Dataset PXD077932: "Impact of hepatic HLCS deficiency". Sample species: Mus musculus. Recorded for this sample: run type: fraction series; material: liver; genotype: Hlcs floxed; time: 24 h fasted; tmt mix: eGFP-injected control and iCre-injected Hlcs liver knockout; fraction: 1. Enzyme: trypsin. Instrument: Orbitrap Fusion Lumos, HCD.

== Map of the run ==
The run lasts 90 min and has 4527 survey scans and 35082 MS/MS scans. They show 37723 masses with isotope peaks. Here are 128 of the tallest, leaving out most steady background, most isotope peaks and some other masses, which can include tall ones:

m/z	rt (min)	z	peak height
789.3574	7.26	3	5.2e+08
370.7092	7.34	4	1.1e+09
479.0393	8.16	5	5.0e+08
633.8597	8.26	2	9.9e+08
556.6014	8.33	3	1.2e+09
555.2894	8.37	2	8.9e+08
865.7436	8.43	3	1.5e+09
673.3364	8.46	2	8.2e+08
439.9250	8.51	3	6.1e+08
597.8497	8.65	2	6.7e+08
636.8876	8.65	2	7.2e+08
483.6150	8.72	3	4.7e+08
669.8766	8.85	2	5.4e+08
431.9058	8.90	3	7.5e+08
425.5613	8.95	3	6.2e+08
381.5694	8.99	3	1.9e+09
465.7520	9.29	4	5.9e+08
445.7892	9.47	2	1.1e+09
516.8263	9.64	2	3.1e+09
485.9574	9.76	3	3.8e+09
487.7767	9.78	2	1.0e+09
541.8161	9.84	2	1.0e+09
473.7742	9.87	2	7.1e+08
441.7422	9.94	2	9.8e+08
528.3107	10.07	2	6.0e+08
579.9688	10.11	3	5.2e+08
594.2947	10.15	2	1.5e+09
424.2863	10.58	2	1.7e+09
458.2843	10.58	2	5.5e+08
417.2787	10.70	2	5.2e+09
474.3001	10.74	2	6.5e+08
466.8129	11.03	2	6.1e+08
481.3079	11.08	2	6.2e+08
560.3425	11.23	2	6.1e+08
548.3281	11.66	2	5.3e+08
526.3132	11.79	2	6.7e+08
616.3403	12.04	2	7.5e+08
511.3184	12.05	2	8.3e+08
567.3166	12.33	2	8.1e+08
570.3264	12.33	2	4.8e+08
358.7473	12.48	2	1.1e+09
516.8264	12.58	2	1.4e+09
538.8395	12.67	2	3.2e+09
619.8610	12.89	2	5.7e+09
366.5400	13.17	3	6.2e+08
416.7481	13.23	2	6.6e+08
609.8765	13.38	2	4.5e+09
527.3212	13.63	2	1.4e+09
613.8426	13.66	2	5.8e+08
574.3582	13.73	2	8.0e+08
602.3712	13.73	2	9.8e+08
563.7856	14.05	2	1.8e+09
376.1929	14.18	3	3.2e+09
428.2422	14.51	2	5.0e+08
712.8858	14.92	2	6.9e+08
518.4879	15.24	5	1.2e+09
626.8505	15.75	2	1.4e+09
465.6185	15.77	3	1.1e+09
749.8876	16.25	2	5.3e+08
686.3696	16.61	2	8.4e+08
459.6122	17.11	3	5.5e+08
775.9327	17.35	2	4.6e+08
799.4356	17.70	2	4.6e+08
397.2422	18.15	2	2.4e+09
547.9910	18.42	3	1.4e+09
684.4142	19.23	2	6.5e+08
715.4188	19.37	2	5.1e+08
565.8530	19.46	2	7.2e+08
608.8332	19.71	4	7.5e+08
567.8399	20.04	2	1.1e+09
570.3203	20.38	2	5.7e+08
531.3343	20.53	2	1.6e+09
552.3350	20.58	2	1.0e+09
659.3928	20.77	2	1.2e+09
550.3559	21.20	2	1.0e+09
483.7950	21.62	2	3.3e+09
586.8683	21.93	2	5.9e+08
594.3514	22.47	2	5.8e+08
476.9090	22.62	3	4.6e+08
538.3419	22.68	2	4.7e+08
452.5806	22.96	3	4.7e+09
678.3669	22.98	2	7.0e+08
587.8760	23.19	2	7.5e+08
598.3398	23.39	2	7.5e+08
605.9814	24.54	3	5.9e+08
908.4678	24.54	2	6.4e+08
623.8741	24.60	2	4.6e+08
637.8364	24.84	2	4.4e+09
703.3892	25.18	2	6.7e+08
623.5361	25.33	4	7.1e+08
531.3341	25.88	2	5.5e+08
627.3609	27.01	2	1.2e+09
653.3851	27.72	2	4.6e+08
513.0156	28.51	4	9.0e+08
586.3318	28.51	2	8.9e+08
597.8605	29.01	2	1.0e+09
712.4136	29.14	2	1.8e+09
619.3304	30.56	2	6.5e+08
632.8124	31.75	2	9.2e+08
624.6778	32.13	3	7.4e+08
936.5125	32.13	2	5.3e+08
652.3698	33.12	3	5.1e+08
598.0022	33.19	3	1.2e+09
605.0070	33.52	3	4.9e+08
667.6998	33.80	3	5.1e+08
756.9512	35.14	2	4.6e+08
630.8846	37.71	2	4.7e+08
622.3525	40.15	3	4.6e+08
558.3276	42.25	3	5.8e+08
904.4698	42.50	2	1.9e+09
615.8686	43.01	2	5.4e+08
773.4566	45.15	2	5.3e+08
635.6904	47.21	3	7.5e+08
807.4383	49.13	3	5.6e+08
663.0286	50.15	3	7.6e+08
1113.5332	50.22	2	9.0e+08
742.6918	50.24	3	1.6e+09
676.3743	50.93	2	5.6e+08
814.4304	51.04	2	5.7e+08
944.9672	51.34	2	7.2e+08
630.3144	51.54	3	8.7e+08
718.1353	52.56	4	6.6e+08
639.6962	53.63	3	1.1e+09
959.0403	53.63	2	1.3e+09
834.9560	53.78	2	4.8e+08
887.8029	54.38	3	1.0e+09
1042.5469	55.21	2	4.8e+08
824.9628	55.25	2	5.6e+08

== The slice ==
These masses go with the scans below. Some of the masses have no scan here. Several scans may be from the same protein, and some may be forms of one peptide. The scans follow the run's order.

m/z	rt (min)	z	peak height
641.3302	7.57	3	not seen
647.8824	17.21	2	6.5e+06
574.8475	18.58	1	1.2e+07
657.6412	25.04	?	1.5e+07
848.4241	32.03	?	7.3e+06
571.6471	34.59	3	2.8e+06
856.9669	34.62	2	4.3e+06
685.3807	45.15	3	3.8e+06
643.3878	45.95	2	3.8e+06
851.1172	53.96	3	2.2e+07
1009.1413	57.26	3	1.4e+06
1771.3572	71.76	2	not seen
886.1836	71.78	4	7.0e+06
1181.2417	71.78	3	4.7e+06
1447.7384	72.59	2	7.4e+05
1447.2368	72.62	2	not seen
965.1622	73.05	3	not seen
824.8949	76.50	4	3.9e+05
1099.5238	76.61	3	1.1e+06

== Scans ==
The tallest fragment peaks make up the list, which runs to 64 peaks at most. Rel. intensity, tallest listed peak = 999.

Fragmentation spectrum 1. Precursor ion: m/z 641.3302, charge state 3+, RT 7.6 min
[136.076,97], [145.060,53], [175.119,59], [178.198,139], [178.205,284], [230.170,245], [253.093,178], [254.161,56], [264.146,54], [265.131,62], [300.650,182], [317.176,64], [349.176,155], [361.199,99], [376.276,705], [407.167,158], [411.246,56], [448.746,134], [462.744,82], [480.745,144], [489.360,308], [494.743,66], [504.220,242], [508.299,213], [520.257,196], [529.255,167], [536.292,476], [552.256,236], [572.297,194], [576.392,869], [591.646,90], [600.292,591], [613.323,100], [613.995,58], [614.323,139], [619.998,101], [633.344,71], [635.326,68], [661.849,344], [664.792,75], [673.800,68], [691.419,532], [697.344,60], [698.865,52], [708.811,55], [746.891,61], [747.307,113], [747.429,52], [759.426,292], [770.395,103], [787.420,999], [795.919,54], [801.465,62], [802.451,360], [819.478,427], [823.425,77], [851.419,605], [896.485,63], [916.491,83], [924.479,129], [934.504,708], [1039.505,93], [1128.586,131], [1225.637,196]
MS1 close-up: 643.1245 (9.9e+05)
Candidates, best first:
1. RPM(ox)QAPPGHDQDSLK(tmt) (98%)
Peak annotations: 787.420 [b8-CH4SO]; 576.392 [y3]; 934.504 [y6]; 376.276 [y1]; 851.419 [b8]; 600.292 [b5]; 691.419 [y4]; 536.292 [b5-CH4SO]; 819.478 [y5]; 802.451 [y5-NH3]; 661.849 [y10++]; 489.360 [y2]; 230.170 [intact tag]; 504.220 [int. PPGHD]; 552.256 [b10++]; 1225.637 [y9]; 572.297 [a5]; 300.650 [b5++]; 253.093 [int. HD]; 529.255 [b4]; 407.167 [int. PGHD]; 349.176 [b6++]; 1128.586 [y8]; 924.479 [b9-CH4SO]; 619.998 [precursor-CH4SO+++]; 613.323 [y9++]; 1039.505 [b10-CH4SO]; 916.491 [y6-H2O]; 823.425 [a8]; 664.792 [b12-H2O++]; 633.344 [b6-CH4SO]; 635.326 [precursor-H2O+++]; 673.800 [b12++]; 494.743 [b9++]; 265.131 [b4++]; 801.465 [y5-H2O]; 697.344 [b6]; 254.161 [b2]

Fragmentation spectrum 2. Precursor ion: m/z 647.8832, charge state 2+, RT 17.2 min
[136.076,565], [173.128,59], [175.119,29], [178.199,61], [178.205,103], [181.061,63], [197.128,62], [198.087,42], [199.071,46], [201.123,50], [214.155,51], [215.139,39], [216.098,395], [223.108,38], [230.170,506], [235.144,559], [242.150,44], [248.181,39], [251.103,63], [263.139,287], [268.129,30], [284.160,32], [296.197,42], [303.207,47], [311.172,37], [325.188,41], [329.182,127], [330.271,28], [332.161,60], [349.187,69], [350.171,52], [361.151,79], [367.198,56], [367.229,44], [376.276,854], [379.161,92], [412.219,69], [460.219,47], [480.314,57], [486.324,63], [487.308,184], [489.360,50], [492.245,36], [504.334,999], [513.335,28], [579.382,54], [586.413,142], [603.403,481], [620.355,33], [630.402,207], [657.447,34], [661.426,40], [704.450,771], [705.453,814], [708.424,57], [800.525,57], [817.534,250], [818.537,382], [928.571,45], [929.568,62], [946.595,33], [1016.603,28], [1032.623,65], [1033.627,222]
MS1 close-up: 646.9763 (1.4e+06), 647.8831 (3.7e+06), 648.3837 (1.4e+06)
Candidates, best first:
1. VYSQLTVQK(tmt) (99%)
Peak annotations: 504.334 [y2]; 376.276 [y1]; 704.450 [y4]; 136.076 [Y immonium]; 235.144 [a2]; 230.170 [intact tag]; 603.403 [y3]; 216.098 [int. SQ]; 263.139 [b2]; 817.534 [y5]; 487.308 [y2-NH3]; 329.182 [int. SQL]; 379.161 [int. YSQ]; 361.151 [int. YSQ-H2O]; 1032.623 [y7]; 251.103 [int. YS]; 486.324 [y2-H2O]; 197.128 [int. LT-H2O]; 332.161 [b3-H2O]; 173.128 [int. TV-CO]; 350.171 [b3]; 214.155 [int. QL-CO]; 201.123 [int. TV]; 460.219 [b4-H2O]; 928.571 [y6-NH3]; 242.150 [int. QL]; 198.087 [int. SQ-H2O]; 215.139 [int. LT]; 223.108 [int. YS-CO]; 311.172 [int. SQL-H2O]; 492.245 [int. YSQL]

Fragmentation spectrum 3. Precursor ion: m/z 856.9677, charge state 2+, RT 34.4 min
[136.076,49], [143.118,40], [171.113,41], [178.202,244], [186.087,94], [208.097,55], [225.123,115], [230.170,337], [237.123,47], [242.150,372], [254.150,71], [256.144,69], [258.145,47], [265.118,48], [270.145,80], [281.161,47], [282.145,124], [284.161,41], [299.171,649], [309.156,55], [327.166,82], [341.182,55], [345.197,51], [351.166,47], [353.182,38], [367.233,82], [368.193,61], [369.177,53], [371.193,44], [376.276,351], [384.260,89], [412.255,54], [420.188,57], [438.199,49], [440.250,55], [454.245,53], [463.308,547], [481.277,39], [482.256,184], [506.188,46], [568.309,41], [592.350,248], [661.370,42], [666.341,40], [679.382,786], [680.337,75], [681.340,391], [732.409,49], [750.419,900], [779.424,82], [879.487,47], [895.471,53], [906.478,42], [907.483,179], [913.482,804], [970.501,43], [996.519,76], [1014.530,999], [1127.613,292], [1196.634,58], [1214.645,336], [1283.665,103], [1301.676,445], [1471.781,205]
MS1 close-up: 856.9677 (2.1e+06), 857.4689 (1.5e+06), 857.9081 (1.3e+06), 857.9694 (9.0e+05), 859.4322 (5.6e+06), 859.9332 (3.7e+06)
Candidates, best first:
1. LQGLSSLTYASESK(tmt) (99%)
Peak annotations: 1014.530 [y7]; 750.419 [y5]; 913.482 [y6]; 679.382 [y4]; 299.171 [b3]; 463.308 [y2]; 1301.676 [y10]; 242.150 [b2]; 376.276 [y1]; 230.170 [intact tag]; 1214.645 [y9]; 1127.613 [y8]; 592.350 [y3]; 1471.781 [y12]; 482.256 [b5-NH3]; 282.145 [b3-NH3]; 225.123 [b2-NH3]; 1283.665 [y10-H2O]; 186.087 [int. QG]; 384.260 [a4]; 996.519 [y7-H2O]; 1196.634 [y9-H2O]; 412.255 [b4]; 895.471 [y6-H2O]; 732.409 [y5-H2O]; 136.076 [Y immonium]; 265.118 [int. TY]; 281.161 [b3-H2O]; 258.145 [int. GLS]; 237.123 [int. TY-CO]; 661.370 [y4-H2O]; 171.113 [int. GL]; 568.309 [b6-H2O]; 143.118 [int. GL-CO]; 481.277 [b5-H2O]

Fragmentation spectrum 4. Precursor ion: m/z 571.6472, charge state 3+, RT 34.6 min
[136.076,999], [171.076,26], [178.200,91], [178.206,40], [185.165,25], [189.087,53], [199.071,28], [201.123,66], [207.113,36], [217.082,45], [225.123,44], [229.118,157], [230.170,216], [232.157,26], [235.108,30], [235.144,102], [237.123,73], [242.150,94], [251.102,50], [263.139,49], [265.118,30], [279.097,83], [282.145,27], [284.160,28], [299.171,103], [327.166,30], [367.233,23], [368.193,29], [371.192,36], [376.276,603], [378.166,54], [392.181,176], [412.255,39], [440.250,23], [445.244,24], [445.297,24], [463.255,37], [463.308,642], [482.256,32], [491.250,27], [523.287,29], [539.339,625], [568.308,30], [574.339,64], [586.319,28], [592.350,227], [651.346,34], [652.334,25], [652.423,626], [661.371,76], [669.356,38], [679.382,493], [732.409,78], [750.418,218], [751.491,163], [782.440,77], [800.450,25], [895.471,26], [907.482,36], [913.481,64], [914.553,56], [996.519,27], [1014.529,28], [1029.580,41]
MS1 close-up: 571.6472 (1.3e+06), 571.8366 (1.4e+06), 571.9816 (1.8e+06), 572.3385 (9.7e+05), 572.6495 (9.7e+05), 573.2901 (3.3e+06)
The same neutral mass as scan 3, at another charge and at about the same time. Recurring here: scan 3's b4, y1, y2, y3, y4, y5, y6 and y7.
Candidates, best first:
1. LQGLSSLTYASESK(tmt) (99%)
Peak annotations: 136.076 [Y immonium]; 463.308 [y2]; 376.276 [y1]; 679.382 [y4]; 592.350 [y3]; 750.418 [y5]; 230.170 [intact tag]; 299.171 [b3]; 242.150 [b2]; 732.409 [y5-H2O]; 782.440 [b8-H2O]; 661.371 [y4-H2O]; 237.123 [int. TY-CO]; 201.123 [int. LS]; 913.481 [y6]; 574.339 [y3-H2O]; 189.087 [int. SE-CO]; 217.082 [int. SE]; 225.123 [b2-NH3]; 412.255 [b4]; 207.113 [int. YA-CO]; 651.346 [y10++]; 482.256 [b5-NH3]; 265.118 [int. TY]; 235.108 [int. YA]; 568.308 [b6-H2O]; 586.319 [b6]; 1014.529 [y7]; 199.071 [int. SE-H2O]; 282.145 [b3-NH3]; 996.519 [y7-H2O]; 232.157 [y2++]; 895.471 [y6-H2O]; 800.450 [b8]; 445.297 [y2-H2O]

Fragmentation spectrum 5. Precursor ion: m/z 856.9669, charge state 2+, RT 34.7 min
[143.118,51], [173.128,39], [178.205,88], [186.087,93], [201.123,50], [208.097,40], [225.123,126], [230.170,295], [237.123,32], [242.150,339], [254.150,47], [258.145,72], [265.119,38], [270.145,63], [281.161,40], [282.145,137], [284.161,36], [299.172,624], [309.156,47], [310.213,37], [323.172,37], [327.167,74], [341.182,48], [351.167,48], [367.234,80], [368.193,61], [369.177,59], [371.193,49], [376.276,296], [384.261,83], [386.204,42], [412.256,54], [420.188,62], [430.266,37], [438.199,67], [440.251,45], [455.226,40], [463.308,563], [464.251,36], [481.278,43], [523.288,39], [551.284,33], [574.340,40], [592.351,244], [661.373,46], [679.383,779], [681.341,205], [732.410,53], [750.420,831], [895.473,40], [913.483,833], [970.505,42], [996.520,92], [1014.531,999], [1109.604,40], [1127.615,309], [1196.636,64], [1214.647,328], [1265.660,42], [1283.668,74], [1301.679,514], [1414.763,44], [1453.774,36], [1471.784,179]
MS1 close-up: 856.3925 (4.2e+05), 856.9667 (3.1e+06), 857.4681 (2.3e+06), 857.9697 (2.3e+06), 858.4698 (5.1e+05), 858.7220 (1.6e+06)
Same neutral mass as scan 4, at another charge and at about the same time. The peaks in common include that scan's b4, y1, y2, y3, y4, y5, y6 and y7.
Candidates, best first:
1. LQGLSSLTYASESK(tmt) (99%)
Peak annotations: 1014.531 [y7]; 913.483 [y6]; 750.420 [y5]; 679.383 [y4]; 299.172 [b3]; 463.308 [y2]; 1301.679 [y10]; 242.150 [b2]; 1214.647 [y9]; 1127.615 [y8]; 376.276 [y1]; 230.170 [intact tag]; 592.351 [y3]; 1471.784 [y12]; 282.145 [b3-NH3]; 225.123 [b2-NH3]; 186.087 [int. QG]; 996.520 [y7-H2O]; 384.261 [a4]; 1283.668 [y10-H2O]; 258.145 [int. GLS]; 1196.636 [y9-H2O]; 412.256 [b4]; 732.410 [y5-H2O]; 201.123 [int. LS]; 661.373 [y4-H2O]; 1414.763 [y11]; 481.278 [b5-H2O]; 386.204 [int. QGLS]; 1109.604 [y8-H2O]; 574.340 [y3-H2O]; 895.473 [y6-H2O]; 281.161 [b3-H2O]; 173.128 [int. LS-CO]; 265.119 [int. TY]; 1453.774 [y12-H2O]; 237.123 [int. TY-CO]

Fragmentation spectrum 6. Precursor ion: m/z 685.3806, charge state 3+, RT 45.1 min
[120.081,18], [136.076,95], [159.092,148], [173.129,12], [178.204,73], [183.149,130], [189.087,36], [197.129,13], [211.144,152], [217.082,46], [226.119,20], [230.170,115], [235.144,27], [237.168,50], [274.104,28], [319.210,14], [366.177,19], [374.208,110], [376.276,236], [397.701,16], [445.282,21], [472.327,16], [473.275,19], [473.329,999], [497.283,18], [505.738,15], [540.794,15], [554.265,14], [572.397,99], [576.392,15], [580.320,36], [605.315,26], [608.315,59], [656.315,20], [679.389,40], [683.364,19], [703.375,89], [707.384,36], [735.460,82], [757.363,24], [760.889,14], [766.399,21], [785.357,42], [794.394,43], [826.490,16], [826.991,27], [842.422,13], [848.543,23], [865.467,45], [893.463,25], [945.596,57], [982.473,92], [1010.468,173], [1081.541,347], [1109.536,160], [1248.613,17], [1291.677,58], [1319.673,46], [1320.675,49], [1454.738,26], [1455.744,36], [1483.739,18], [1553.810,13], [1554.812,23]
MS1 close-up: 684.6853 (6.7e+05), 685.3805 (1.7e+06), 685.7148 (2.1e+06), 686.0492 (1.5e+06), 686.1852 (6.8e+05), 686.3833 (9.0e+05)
Candidates, best first:
1. SEWPREPQVPLYVPK(tmt) (99%)
Peak annotations: 473.329 [y2]; 1081.541 [a9]; 376.276 [y1]; 1010.468 [b8]; 1109.536 [b9]; 211.144 [int. PL]; 159.092 [W immonium]; 183.149 [int. PL-CO]; 230.170 [intact tag]; 374.208 [int. PLY]; 572.397 [y3]; 136.076 [Y immonium]; 982.473 [a8]; 735.460 [y4]; 608.315 [int. PREPQ]; 1291.677 [a11]; 945.596 [y6]; 237.168 [y2++]; 1320.675 [b11 isotope]; 1319.673 [b11]; 217.082 [b2]; 785.357 [b6]; 707.384 [int. PREPQV]; 189.087 [a2]; 826.991 [y12++ isotope]; 757.363 [a6]; 848.543 [y5]; 226.119 [int. PQ]; 656.315 [b5]; 473.275 [int. VPLY]; 826.490 [y12++]; 505.738 [b8++]; 197.129 [int. VP]

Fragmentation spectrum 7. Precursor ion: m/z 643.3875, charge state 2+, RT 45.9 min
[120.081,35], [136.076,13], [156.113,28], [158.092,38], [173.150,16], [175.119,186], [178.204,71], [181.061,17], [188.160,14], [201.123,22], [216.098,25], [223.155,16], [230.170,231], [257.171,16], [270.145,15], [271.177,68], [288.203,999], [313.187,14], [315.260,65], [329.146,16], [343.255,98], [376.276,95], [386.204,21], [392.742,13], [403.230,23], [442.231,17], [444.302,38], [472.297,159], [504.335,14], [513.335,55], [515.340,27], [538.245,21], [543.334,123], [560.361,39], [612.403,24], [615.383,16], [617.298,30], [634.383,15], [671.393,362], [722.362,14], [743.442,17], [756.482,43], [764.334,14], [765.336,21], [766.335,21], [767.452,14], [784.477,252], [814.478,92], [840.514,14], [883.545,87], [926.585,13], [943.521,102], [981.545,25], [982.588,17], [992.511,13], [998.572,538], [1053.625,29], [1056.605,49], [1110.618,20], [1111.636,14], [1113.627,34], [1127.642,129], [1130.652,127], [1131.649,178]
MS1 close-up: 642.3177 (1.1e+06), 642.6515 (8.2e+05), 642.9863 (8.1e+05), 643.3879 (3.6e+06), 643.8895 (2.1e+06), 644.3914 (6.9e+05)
Candidates, best first:
1. (tmt)-LEAQLVDLR (99%)
Peak annotations: 288.203 [y2]; 998.572 [b7]; 671.393 [b4]; 784.477 [b5]; 230.170 [intact tag]; 175.119 [y1]; 472.297 [b2]; 543.334 [b3]; 943.521 [y8]; 343.255 [b1]; 814.478 [y7]; 883.545 [b6]; 271.177 [y2-NH3]; 315.260 [a1]; 756.482 [a5]; 158.092 [y1-NH3]; 444.302 [a2]; 515.340 [a3]; 981.545 [b7-NH3]; 403.230 [y3]; 386.204 [y3-NH3]; 442.231 [int. EAQL]; 743.442 [y6]; 615.383 [y5]; 329.146 [int. EAQ]; 634.383 [precursor-H2O++]; 767.452 [b5-NH3]; 313.187 [int. AQL]

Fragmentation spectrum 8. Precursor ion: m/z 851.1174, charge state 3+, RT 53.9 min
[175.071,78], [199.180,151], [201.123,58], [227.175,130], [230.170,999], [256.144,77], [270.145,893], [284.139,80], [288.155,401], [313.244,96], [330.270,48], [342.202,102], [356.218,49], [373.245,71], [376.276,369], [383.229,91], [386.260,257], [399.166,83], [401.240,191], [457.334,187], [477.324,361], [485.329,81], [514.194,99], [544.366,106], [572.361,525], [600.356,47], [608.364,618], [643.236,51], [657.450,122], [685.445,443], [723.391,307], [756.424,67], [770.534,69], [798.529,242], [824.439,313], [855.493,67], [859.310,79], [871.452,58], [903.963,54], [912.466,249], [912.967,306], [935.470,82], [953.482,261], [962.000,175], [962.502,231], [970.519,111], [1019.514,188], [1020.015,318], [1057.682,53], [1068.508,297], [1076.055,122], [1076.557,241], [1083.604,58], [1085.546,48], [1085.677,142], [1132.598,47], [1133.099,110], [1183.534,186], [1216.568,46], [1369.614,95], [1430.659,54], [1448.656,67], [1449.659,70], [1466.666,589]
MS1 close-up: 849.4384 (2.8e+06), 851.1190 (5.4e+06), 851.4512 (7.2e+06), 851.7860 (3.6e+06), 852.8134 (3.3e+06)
Candidates, best first:
1. SSILLDVK(tmt)PWDDETDMTK(tmt) (99%)
Peak annotations: 230.170 [intact tag]; 270.145 [b3-H2O]; 608.364 [y3]; 1466.666 [y10]; 572.361 [int. DVK(tmt)]; 685.445 [int. LDVK(tmt)]; 288.155 [b3]; 376.276 [y1]; 477.324 [y2]; 1020.015 [y13++ isotope]; 824.439 [y5]; 723.391 [y4]; 912.967 [y11++ isotope]; 1068.508 [y7]; 953.482 [y6]; 912.466 [y11++]; 1076.557 [y14++ isotope]; 962.502 [y12++ isotope]; 401.240 [b4]; 1019.514 [y13++]; 457.334 [int. VK(tmt)]; 1183.534 [y8]; 962.000 [y12++]; 199.180 [int. IL-CO]; 1085.677 [b8]; 227.175 [int. IL]; 1076.055 [y14++]; 1133.099 [y15++ isotope]; 342.202 [int. LLD]; 514.194 [int. PWDD]; 1369.614 [y9]; 383.229 [b4-H2O]; 399.166 [int. PWD]; 935.470 [y6-H2O]; 284.139 [int. PW]; 175.071 [b2]; 256.144 [int. PW-CO]; 373.245 [a4]; 1449.659 [y10-H2O isotope]; 756.424 [int. K(tmt)PWD]; 1448.656 [y10-H2O]; 201.123 [int. SI]; 1057.682 [a8]; 643.236 [int. PWDDE]; 1132.598 [y15++]

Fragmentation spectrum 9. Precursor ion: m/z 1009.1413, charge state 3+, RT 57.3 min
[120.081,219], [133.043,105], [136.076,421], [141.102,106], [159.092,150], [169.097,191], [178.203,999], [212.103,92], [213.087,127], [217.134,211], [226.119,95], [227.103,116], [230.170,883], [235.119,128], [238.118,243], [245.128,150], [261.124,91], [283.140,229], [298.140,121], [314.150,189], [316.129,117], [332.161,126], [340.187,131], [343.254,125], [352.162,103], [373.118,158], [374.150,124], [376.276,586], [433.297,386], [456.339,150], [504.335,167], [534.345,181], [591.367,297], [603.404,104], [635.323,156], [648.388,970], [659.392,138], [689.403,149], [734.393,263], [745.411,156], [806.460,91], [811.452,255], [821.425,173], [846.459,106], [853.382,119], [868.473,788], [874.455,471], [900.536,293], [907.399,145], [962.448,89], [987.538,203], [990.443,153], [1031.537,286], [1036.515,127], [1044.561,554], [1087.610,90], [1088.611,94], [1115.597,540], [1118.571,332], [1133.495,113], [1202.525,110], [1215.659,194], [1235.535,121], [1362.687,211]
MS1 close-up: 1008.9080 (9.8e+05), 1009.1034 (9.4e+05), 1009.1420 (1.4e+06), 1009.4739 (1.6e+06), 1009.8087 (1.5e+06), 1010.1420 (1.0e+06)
Candidates, best first:
1. IGWSLDSC(cam)STQLGEEPFSYGYGGTGK(tmt) (90%)
Peak annotations: 648.388 [y5]; 230.170 [intact tag]; 868.473 [y7]; 376.276 [y1]; 136.076 [Y immonium]; 433.297 [y2]; 1118.571 [y9]; 591.367 [y4]; 1031.537 [y8]; 811.452 [y6]; 120.081 [F immonium]; 1362.687 [y11]; 314.150 [int. PFS-H2O]; 534.345 [y3]; 159.092 [W immonium]; 332.161 [int. PFS]; 1235.535 [b11]; 133.043 [C(cam) immonium]

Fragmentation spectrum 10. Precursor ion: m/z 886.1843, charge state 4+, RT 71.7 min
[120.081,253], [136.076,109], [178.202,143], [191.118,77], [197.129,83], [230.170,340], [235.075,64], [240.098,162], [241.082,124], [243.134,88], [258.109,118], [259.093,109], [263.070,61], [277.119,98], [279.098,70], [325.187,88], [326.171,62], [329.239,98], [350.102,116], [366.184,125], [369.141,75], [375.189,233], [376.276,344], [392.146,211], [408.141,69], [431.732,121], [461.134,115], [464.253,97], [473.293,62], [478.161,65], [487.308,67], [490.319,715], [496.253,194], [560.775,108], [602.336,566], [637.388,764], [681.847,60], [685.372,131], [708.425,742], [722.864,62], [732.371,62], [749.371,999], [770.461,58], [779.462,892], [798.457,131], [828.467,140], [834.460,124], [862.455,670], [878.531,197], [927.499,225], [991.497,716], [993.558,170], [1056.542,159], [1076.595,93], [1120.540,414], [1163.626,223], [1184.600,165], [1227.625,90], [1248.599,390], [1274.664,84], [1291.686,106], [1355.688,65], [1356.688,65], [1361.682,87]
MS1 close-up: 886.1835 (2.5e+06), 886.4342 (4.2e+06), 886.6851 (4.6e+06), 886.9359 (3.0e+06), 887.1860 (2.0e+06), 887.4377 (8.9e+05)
Candidates, best first:
1. (tmt)-VGTDM(ox)LEEQITAFEDYVQSM(ox)DVAAFNK(tmt) (99%)
Peak annotations: 749.371 [b5]; 779.462 [y5]; 637.388 [y3]; 708.425 [y4]; 991.497 [b7]; 490.319 [y2]; 862.455 [b6]; 602.336 [b4]; 1120.540 [b8]; 1248.599 [b9]; 376.276 [y1]; 230.170 [intact tag]; 120.081 [F immonium]; 927.499 [b7-CH4SO]; 1163.626 [y9-CH4SO]; 392.146 [int. FED]; 878.531 [y6]; 993.558 [y7]; 1184.600 [b9-CH4SO]; 240.098 [int. EQ-H2O]; 1056.542 [b8-CH4SO]; 685.372 [b5-CH4SO]; 798.457 [b6-CH4SO]; 834.460 [a6]; 241.082 [int. EE-H2O]; 258.109 [int. EQ]; 350.102 [int. SM(ox)D]; 259.093 [int. EE]; 136.076 [Y immonium]; 1291.686 [y10-CH4SO]; 277.119 [int. FE]; 329.239 [b1]; 1076.595 [y8-CH4SO]; 1227.625 [y9]; 243.134 [int. LE]; 1361.682 [b10]; 279.098 [int. DY]; 408.141 [int. EDY]; 487.308 [b3]; 1356.688 [y10 isotope]; 478.161 [int. QSM(ox)D]; 1355.688 [y10]; 235.075 [int. SM(ox)]; 473.293 [y2-NH3]; 263.070 [int. DM(ox)]

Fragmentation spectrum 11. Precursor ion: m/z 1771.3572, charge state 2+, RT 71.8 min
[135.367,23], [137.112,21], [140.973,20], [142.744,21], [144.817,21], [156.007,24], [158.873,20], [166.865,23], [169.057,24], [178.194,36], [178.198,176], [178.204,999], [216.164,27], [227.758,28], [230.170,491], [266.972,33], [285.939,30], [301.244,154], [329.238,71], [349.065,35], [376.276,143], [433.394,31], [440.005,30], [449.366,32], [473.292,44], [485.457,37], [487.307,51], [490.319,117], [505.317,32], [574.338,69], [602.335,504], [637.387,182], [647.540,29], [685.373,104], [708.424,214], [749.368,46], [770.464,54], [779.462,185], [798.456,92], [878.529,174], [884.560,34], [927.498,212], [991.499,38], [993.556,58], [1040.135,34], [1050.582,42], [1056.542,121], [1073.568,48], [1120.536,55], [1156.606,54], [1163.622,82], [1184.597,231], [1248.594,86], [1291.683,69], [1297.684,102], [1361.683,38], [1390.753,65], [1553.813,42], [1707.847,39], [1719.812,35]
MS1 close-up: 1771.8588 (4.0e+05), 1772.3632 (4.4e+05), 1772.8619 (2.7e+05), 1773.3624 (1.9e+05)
Same neutral mass as scan 10, at another charge and at about the same time. Recurring here: scan 10's b10, y1, y2, y3, y4, y5, y6 and y7.
Candidates, best first:
1. (tmt)-VGTDM(ox)LEEQITAFEDYVQSM(ox)DVAAFNK(tmt) (99%)
Peak annotations: 602.335 [b4]; 230.170 [intact tag]; 1184.597 [b9-CH4SO]; 708.424 [y4]; 927.498 [b7-CH4SO]; 779.462 [y5]; 637.387 [y3]; 878.529 [y6]; 301.244 [a1]; 376.276 [y1]; 1056.542 [b8-CH4SO]; 490.319 [y2]; 685.373 [b5-CH4SO]; 1297.684 [b10-CH4SO]; 798.456 [b6-CH4SO]; 1248.594 [b9]; 1163.622 [y9-CH4SO]; 329.238 [b1]; 574.338 [a4]; 1291.683 [y10-CH4SO]; 1390.753 [y11-CH4SO]; 993.556 [y7]; 1120.536 [b8]; 487.307 [b3]; 749.368 [b5]; 473.292 [y2-NH3]; 1553.813 [y12-CH4SO]; 1361.683 [b10]; 991.499 [b7]

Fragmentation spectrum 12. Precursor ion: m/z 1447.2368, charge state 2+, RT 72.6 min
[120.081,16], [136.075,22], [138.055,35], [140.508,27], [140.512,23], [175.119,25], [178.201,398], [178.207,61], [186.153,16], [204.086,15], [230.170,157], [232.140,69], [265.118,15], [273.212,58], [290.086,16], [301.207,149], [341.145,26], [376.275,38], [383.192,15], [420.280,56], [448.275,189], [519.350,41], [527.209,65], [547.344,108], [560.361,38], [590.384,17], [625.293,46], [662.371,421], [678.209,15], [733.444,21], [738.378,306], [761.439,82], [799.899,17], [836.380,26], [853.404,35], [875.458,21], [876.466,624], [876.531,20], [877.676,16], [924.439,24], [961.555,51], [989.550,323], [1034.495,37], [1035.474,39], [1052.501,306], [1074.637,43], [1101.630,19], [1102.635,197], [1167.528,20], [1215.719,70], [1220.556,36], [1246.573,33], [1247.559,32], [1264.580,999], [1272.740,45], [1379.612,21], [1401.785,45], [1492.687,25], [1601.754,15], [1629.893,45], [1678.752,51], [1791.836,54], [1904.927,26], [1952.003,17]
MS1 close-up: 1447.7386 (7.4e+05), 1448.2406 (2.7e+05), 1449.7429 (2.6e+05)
Candidates, best first:
1. (tmt)-AFVDVDLLLGEIDPDQADITYEGR (99%)
Peak annotations: 1264.580 [y11]; 876.466 [b6]; 662.371 [b4]; 989.550 [b7]; 738.378 [y6]; 1052.501 [y9]; 1102.635 [b8]; 448.275 [b2]; 230.170 [intact tag]; 301.207 [b1]; 547.344 [b3]; 761.439 [b5]; 1215.719 [b9]; 232.140 [y2]; 527.209 [int. PDQAD]; 273.212 [a1]; 420.280 [a2]; 1791.836 [y16]; 1678.752 [y15]; 961.555 [a7]; 625.293 [y5]; 1272.740 [b10]; 1401.785 [b11]; 1629.893 [b13]; 1074.637 [a8]; 519.350 [a3]; 1035.474 [y9-NH3]; 1034.495 [y9-H2O]; 853.404 [y7]; 1246.573 [y11-H2O]; 1247.559 [y11-NH3]; 341.145 [int. PDQ]; 836.380 [y7-NH3]; 1904.927 [y17]; 1492.687 [y13]; 175.119 [y1]; 924.439 [y8]; 136.075 [Y immonium]; 1379.612 [y12]; 733.444 [a5]; 1167.528 [y10]; 1952.003 [b16-H2O]; 120.081 [F immonium]; 265.118 [int. TY]

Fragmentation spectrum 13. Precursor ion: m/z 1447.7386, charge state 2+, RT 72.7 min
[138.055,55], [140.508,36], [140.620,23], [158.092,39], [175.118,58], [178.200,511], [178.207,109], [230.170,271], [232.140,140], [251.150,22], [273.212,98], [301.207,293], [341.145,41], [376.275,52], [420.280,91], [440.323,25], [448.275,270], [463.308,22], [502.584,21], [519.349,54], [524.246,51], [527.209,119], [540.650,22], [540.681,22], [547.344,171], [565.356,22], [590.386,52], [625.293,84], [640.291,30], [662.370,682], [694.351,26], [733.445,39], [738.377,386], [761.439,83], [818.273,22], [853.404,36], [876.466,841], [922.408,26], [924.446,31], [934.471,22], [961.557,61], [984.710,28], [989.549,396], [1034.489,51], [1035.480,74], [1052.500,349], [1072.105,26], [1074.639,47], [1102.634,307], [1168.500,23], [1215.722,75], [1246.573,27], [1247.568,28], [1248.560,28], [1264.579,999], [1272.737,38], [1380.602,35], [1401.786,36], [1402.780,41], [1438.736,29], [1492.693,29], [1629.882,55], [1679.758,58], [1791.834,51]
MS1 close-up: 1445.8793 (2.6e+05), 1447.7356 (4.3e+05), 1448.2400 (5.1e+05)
Candidates, best first:
1. (tmt)-AFVDVDLLLGEIDPDQADITYEGR via the M+1 peak (99%)
Peak annotations: 1264.579 [y11]; 876.466 [b6]; 662.370 [b4]; 989.549 [b7]; 738.377 [y6]; 1052.500 [y9]; 1102.634 [b8]; 301.207 [b1]; 230.170 [intact tag]; 448.275 [b2]; 547.344 [b3]; 232.140 [y2]; 527.209 [int. PDQAD]; 273.212 [a1]; 420.280 [a2]; 625.293 [y5]; 761.439 [b5]; 1215.722 [b9]; 1035.480 [y9-NH3]; 961.557 [a7]; 175.118 [y1]; 1629.882 [b13]; 519.349 [a3]; 524.246 [y4]; 1034.489 [y9-H2O]; 1791.834 [y16]; 1074.639 [a8]; 1402.780 [b11 isotope]; 341.145 [int. PDQ]; 733.445 [a5]; 158.092 [y1-NH3]; 1272.737 [b10]; 853.404 [y7]; 1401.786 [b11]; 924.446 [y8]; 640.291 [int. PDQADI]; 1492.693 [y13]; 1248.560 [y11-H2O 2nd isotope]; 1247.568 [y11-H2O isotope]; 1246.573 [y11-H2O]

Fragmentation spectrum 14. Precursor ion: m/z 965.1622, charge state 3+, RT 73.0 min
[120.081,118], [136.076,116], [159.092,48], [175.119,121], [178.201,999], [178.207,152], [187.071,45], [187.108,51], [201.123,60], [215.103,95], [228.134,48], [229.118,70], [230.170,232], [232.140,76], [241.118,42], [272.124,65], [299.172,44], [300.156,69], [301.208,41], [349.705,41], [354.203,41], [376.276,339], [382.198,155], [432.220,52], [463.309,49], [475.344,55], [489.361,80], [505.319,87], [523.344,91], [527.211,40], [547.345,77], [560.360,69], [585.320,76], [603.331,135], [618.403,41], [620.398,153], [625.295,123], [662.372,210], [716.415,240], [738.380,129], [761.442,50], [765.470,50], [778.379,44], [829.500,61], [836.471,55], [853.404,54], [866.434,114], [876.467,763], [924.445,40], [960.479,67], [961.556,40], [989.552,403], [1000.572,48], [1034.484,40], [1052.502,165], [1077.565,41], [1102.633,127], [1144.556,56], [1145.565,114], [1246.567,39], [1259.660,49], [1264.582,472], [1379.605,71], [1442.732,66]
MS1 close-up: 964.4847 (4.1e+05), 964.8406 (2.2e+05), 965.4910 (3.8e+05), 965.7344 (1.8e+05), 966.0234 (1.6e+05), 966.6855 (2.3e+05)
The same neutral mass as scan 12, in a different charge state and at about the same time. Recurring here: that scan's y2, y5, y6, y7, y8, y9, y11 and y12.
Candidates, best first:
1. (tmt)-AFVDVDLLLGEIDPDQADITYEGR (99%)
Peak annotations: 876.467 [b6]; 1264.582 [y11]; 989.552 [b7]; 230.170 [intact tag]; 662.372 [b4]; 1052.502 [y9]; 738.380 [y6]; 1102.633 [b8]; 625.295 [y5]; 175.119 [y1]; 120.081 [F immonium]; 136.076 [Y immonium]; 215.103 [int. VD]; 547.345 [b3]; 232.140 [y2]; 1379.605 [y12]; 229.118 [int. DL]; 300.156 [int. LGE]; 201.123 [int. DL-CO]; 853.404 [y7]; 187.108 [int. VD-CO]; 761.442 [b5]; 187.071 [int. GE]; 301.208 [b1]; 961.556 [a7]; 924.445 [y8]; 1034.484 [y9-H2O]; 527.211 [int. PDQAD]; 1246.567 [y11-H2O]
Likely interfering peptide: (tmt)-ASGASILSTLANLEGEETFEVTM(ox)LGQAEEVVQER/4 at m/z 964.24, with 432.220 [y3]; 603.331 [b5]; 716.415 [b6]; 829.500 [b7]; 1144.556 [y10]

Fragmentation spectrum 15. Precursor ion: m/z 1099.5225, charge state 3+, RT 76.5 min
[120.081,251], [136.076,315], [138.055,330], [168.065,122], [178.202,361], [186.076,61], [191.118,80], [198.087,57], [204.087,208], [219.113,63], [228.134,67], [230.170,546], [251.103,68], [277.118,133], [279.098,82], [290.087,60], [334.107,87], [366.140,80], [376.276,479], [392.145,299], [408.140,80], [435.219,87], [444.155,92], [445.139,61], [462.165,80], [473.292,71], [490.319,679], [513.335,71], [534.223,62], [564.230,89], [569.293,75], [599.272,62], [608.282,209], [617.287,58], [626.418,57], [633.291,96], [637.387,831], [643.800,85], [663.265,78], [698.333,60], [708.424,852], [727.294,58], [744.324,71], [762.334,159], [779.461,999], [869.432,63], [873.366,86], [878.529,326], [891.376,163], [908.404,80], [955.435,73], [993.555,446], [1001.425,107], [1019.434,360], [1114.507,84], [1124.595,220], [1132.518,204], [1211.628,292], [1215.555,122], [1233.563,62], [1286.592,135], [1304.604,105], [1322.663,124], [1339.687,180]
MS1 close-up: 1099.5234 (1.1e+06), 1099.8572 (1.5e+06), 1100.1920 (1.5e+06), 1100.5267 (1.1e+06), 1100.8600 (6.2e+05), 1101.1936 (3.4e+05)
Compared with scan 11, this peptide measures about 245.15 Da lighter. Shared peaks include scan 11's y1, y2, y3, y4, y5, y6 and y7.
Candidates, best first:
1. VGTDM(ox)LEEQITAFEDYVQSMDVAAFNK(tmt) (99%)
Peak annotations: 779.461 [y5]; 708.424 [y4]; 637.387 [y3]; 490.319 [y2]; 230.170 [intact tag]; 376.276 [y1]; 993.555 [y7]; 1019.434 [b9]; 878.529 [y6]; 136.076 [Y immonium]; 392.145 [int. FED]; 1211.628 [y9]; 120.081 [F immonium]; 1124.595 [y8]; 1132.518 [b10]; 1339.687 [y10]; 891.376 [b8]; 762.334 [b7]; 1286.592 [b12-H2O]; 277.118 [int. FE]; 1322.663 [y10-NH3]; 1215.555 [b11-H2O]; 1001.425 [b9-H2O]; 1304.604 [b12]; 633.291 [b6]; 334.107 [int. SMD]; 873.366 [b8-H2O]; 1114.507 [b10-H2O]; 279.098 [int. DY]; 191.118 [int. AF-CO]; 462.165 [int. QSMD]; 408.140 [int. EDY]; 569.293 [b6-CH4SO]; 955.435 [b9-CH4SO]; 744.324 [b7-H2O]; 473.292 [y2-NH3]; 251.103 [int. DY-CO]; 228.134 [int. VQ]; 219.113 [int. AF]; 1233.563 [b11]; 698.333 [b7-CH4SO]

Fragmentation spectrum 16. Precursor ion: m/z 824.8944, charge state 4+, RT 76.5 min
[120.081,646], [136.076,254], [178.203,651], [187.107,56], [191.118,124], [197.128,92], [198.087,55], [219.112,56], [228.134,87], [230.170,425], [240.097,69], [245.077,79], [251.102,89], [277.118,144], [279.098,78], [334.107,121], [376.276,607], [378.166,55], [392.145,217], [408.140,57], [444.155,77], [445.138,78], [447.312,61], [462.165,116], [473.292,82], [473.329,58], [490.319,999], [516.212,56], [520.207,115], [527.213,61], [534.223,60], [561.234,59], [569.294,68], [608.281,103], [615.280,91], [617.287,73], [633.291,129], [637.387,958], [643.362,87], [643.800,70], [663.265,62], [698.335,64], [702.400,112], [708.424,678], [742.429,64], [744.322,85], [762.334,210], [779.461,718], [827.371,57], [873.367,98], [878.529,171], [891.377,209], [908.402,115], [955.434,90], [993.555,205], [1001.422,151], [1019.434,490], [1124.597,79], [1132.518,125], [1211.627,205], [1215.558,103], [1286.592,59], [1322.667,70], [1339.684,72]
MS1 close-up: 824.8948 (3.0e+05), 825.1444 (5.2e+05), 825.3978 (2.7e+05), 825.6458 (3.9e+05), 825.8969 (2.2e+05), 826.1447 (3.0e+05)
Same neutral mass as scan 15, in a different charge state and at about the same time. Recurring here: scan 15's y3, y4, y5, y6, y7, y8, y9 and y10.
Candidates, best first:
1. VGTDM(ox)LEEQITAFEDYVQSMDVAAFNK(tmt) (99%)
Peak annotations: 490.319 [y2]; 637.387 [y3]; 779.461 [y5]; 708.424 [y4]; 120.081 [F immonium]; 376.276 [y1]; 1019.434 [b9]; 230.170 [intact tag]; 136.076 [Y immonium]; 392.145 [int. FED]; 762.334 [b7]; 891.377 [b8]; 993.555 [y7]; 1211.627 [y9]; 878.529 [y6]; 1001.422 [b9-H2O]; 277.118 [int. FE]; 633.291 [b6]; 1132.518 [b10]; 191.118 [int. AF-CO]; 334.107 [int. SMD]; 462.165 [int. QSMD]; 520.207 [b5]; 1215.558 [b11-H2O]; 873.367 [b8-H2O]; 615.280 [b6-H2O]; 955.434 [b9-CH4SO]; 251.102 [int. DY-CO]; 228.134 [int. VQ]; 744.322 [b7-H2O]; 473.292 [y2-NH3]; 1124.597 [y8]; 245.077 [int. ED]; 279.098 [int. DY]; 1339.684 [y10]; 1322.667 [y10-NH3]; 569.294 [b6-CH4SO]; 698.335 [b7-CH4SO]; 1286.592 [b12-H2O]; 408.140 [int. EDY]; 219.112 [int. AF]; 378.166 [int. DYV]

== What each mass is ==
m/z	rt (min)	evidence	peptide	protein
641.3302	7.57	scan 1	RPM(ox)QAPPGHDQDSLK(tmt)	Gopc
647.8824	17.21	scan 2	VYSQLTVQK(tmt)	Eps8l2
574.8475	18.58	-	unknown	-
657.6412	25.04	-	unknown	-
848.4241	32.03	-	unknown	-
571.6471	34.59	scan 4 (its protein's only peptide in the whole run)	LQGLSSLTYASESK(tmt)	Ttc39c (rests on one peptide)
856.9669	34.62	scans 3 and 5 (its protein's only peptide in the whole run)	LQGLSSLTYASESK(tmt)	Ttc39c (rests on one peptide)
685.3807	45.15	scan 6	SEWPREPQVPLYVPK(tmt)	Eps8l2
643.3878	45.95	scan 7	(tmt)-LEAQLVDLR	Gopc
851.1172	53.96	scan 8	SSILLDVK(tmt)PWDDETDMTK(tmt)	Eef1b
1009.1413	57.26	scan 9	IGWSLDSC(cam)STQLGEEPFSYGYGGTGK(tmt)	Hnrnpul1
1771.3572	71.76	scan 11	(tmt)-VGTDM(ox)LEEQITAFEDYVQSM(ox)DVAAFNK(tmt)	Eef1b
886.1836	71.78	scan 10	(tmt)-VGTDM(ox)LEEQITAFEDYVQSM(ox)DVAAFNK(tmt)	Eef1b
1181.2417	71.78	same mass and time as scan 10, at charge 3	(tmt)-VGTDM(ox)LEEQITAFEDYVQSM(ox)DVAAFNK(tmt)	Eef1b
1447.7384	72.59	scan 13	(tmt)-AFVDVDLLLGEIDPDQADITYEGR via the M+1 peak	Gopc
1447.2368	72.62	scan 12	(tmt)-AFVDVDLLLGEIDPDQADITYEGR	Gopc
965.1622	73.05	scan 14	(tmt)-AFVDVDLLLGEIDPDQADITYEGR	Gopc
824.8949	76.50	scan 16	VGTDM(ox)LEEQITAFEDYVQSMDVAAFNK(tmt)	Eef1b
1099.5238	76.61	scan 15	VGTDM(ox)LEEQITAFEDYVQSMDVAAFNK(tmt)	Eef1b

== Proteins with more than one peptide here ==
- Scans 1, 7, 12, 13 and 14: 3 peptides of Golgi-associated PDZ and coiled-coil motif-containing protein (Gopc, Q8BH60). These scans cover residues 45-68, 95-103 and 265-279 of its 463 residues.
- Scans 2 and 6: 2 peptides of Epidermal growth factor receptor kinase substrate 8-like protein 2 (Eps8l2, Q99K30). These scans cover residues 407-421 and 680-688 of its 729 residues.
- Scans 8, 10, 11, 15 and 16: 2 peptides of Elongation factor 1-beta (Eef1b, O70251). These scans cover residues 140-157 and 198-224 of its 225 residues.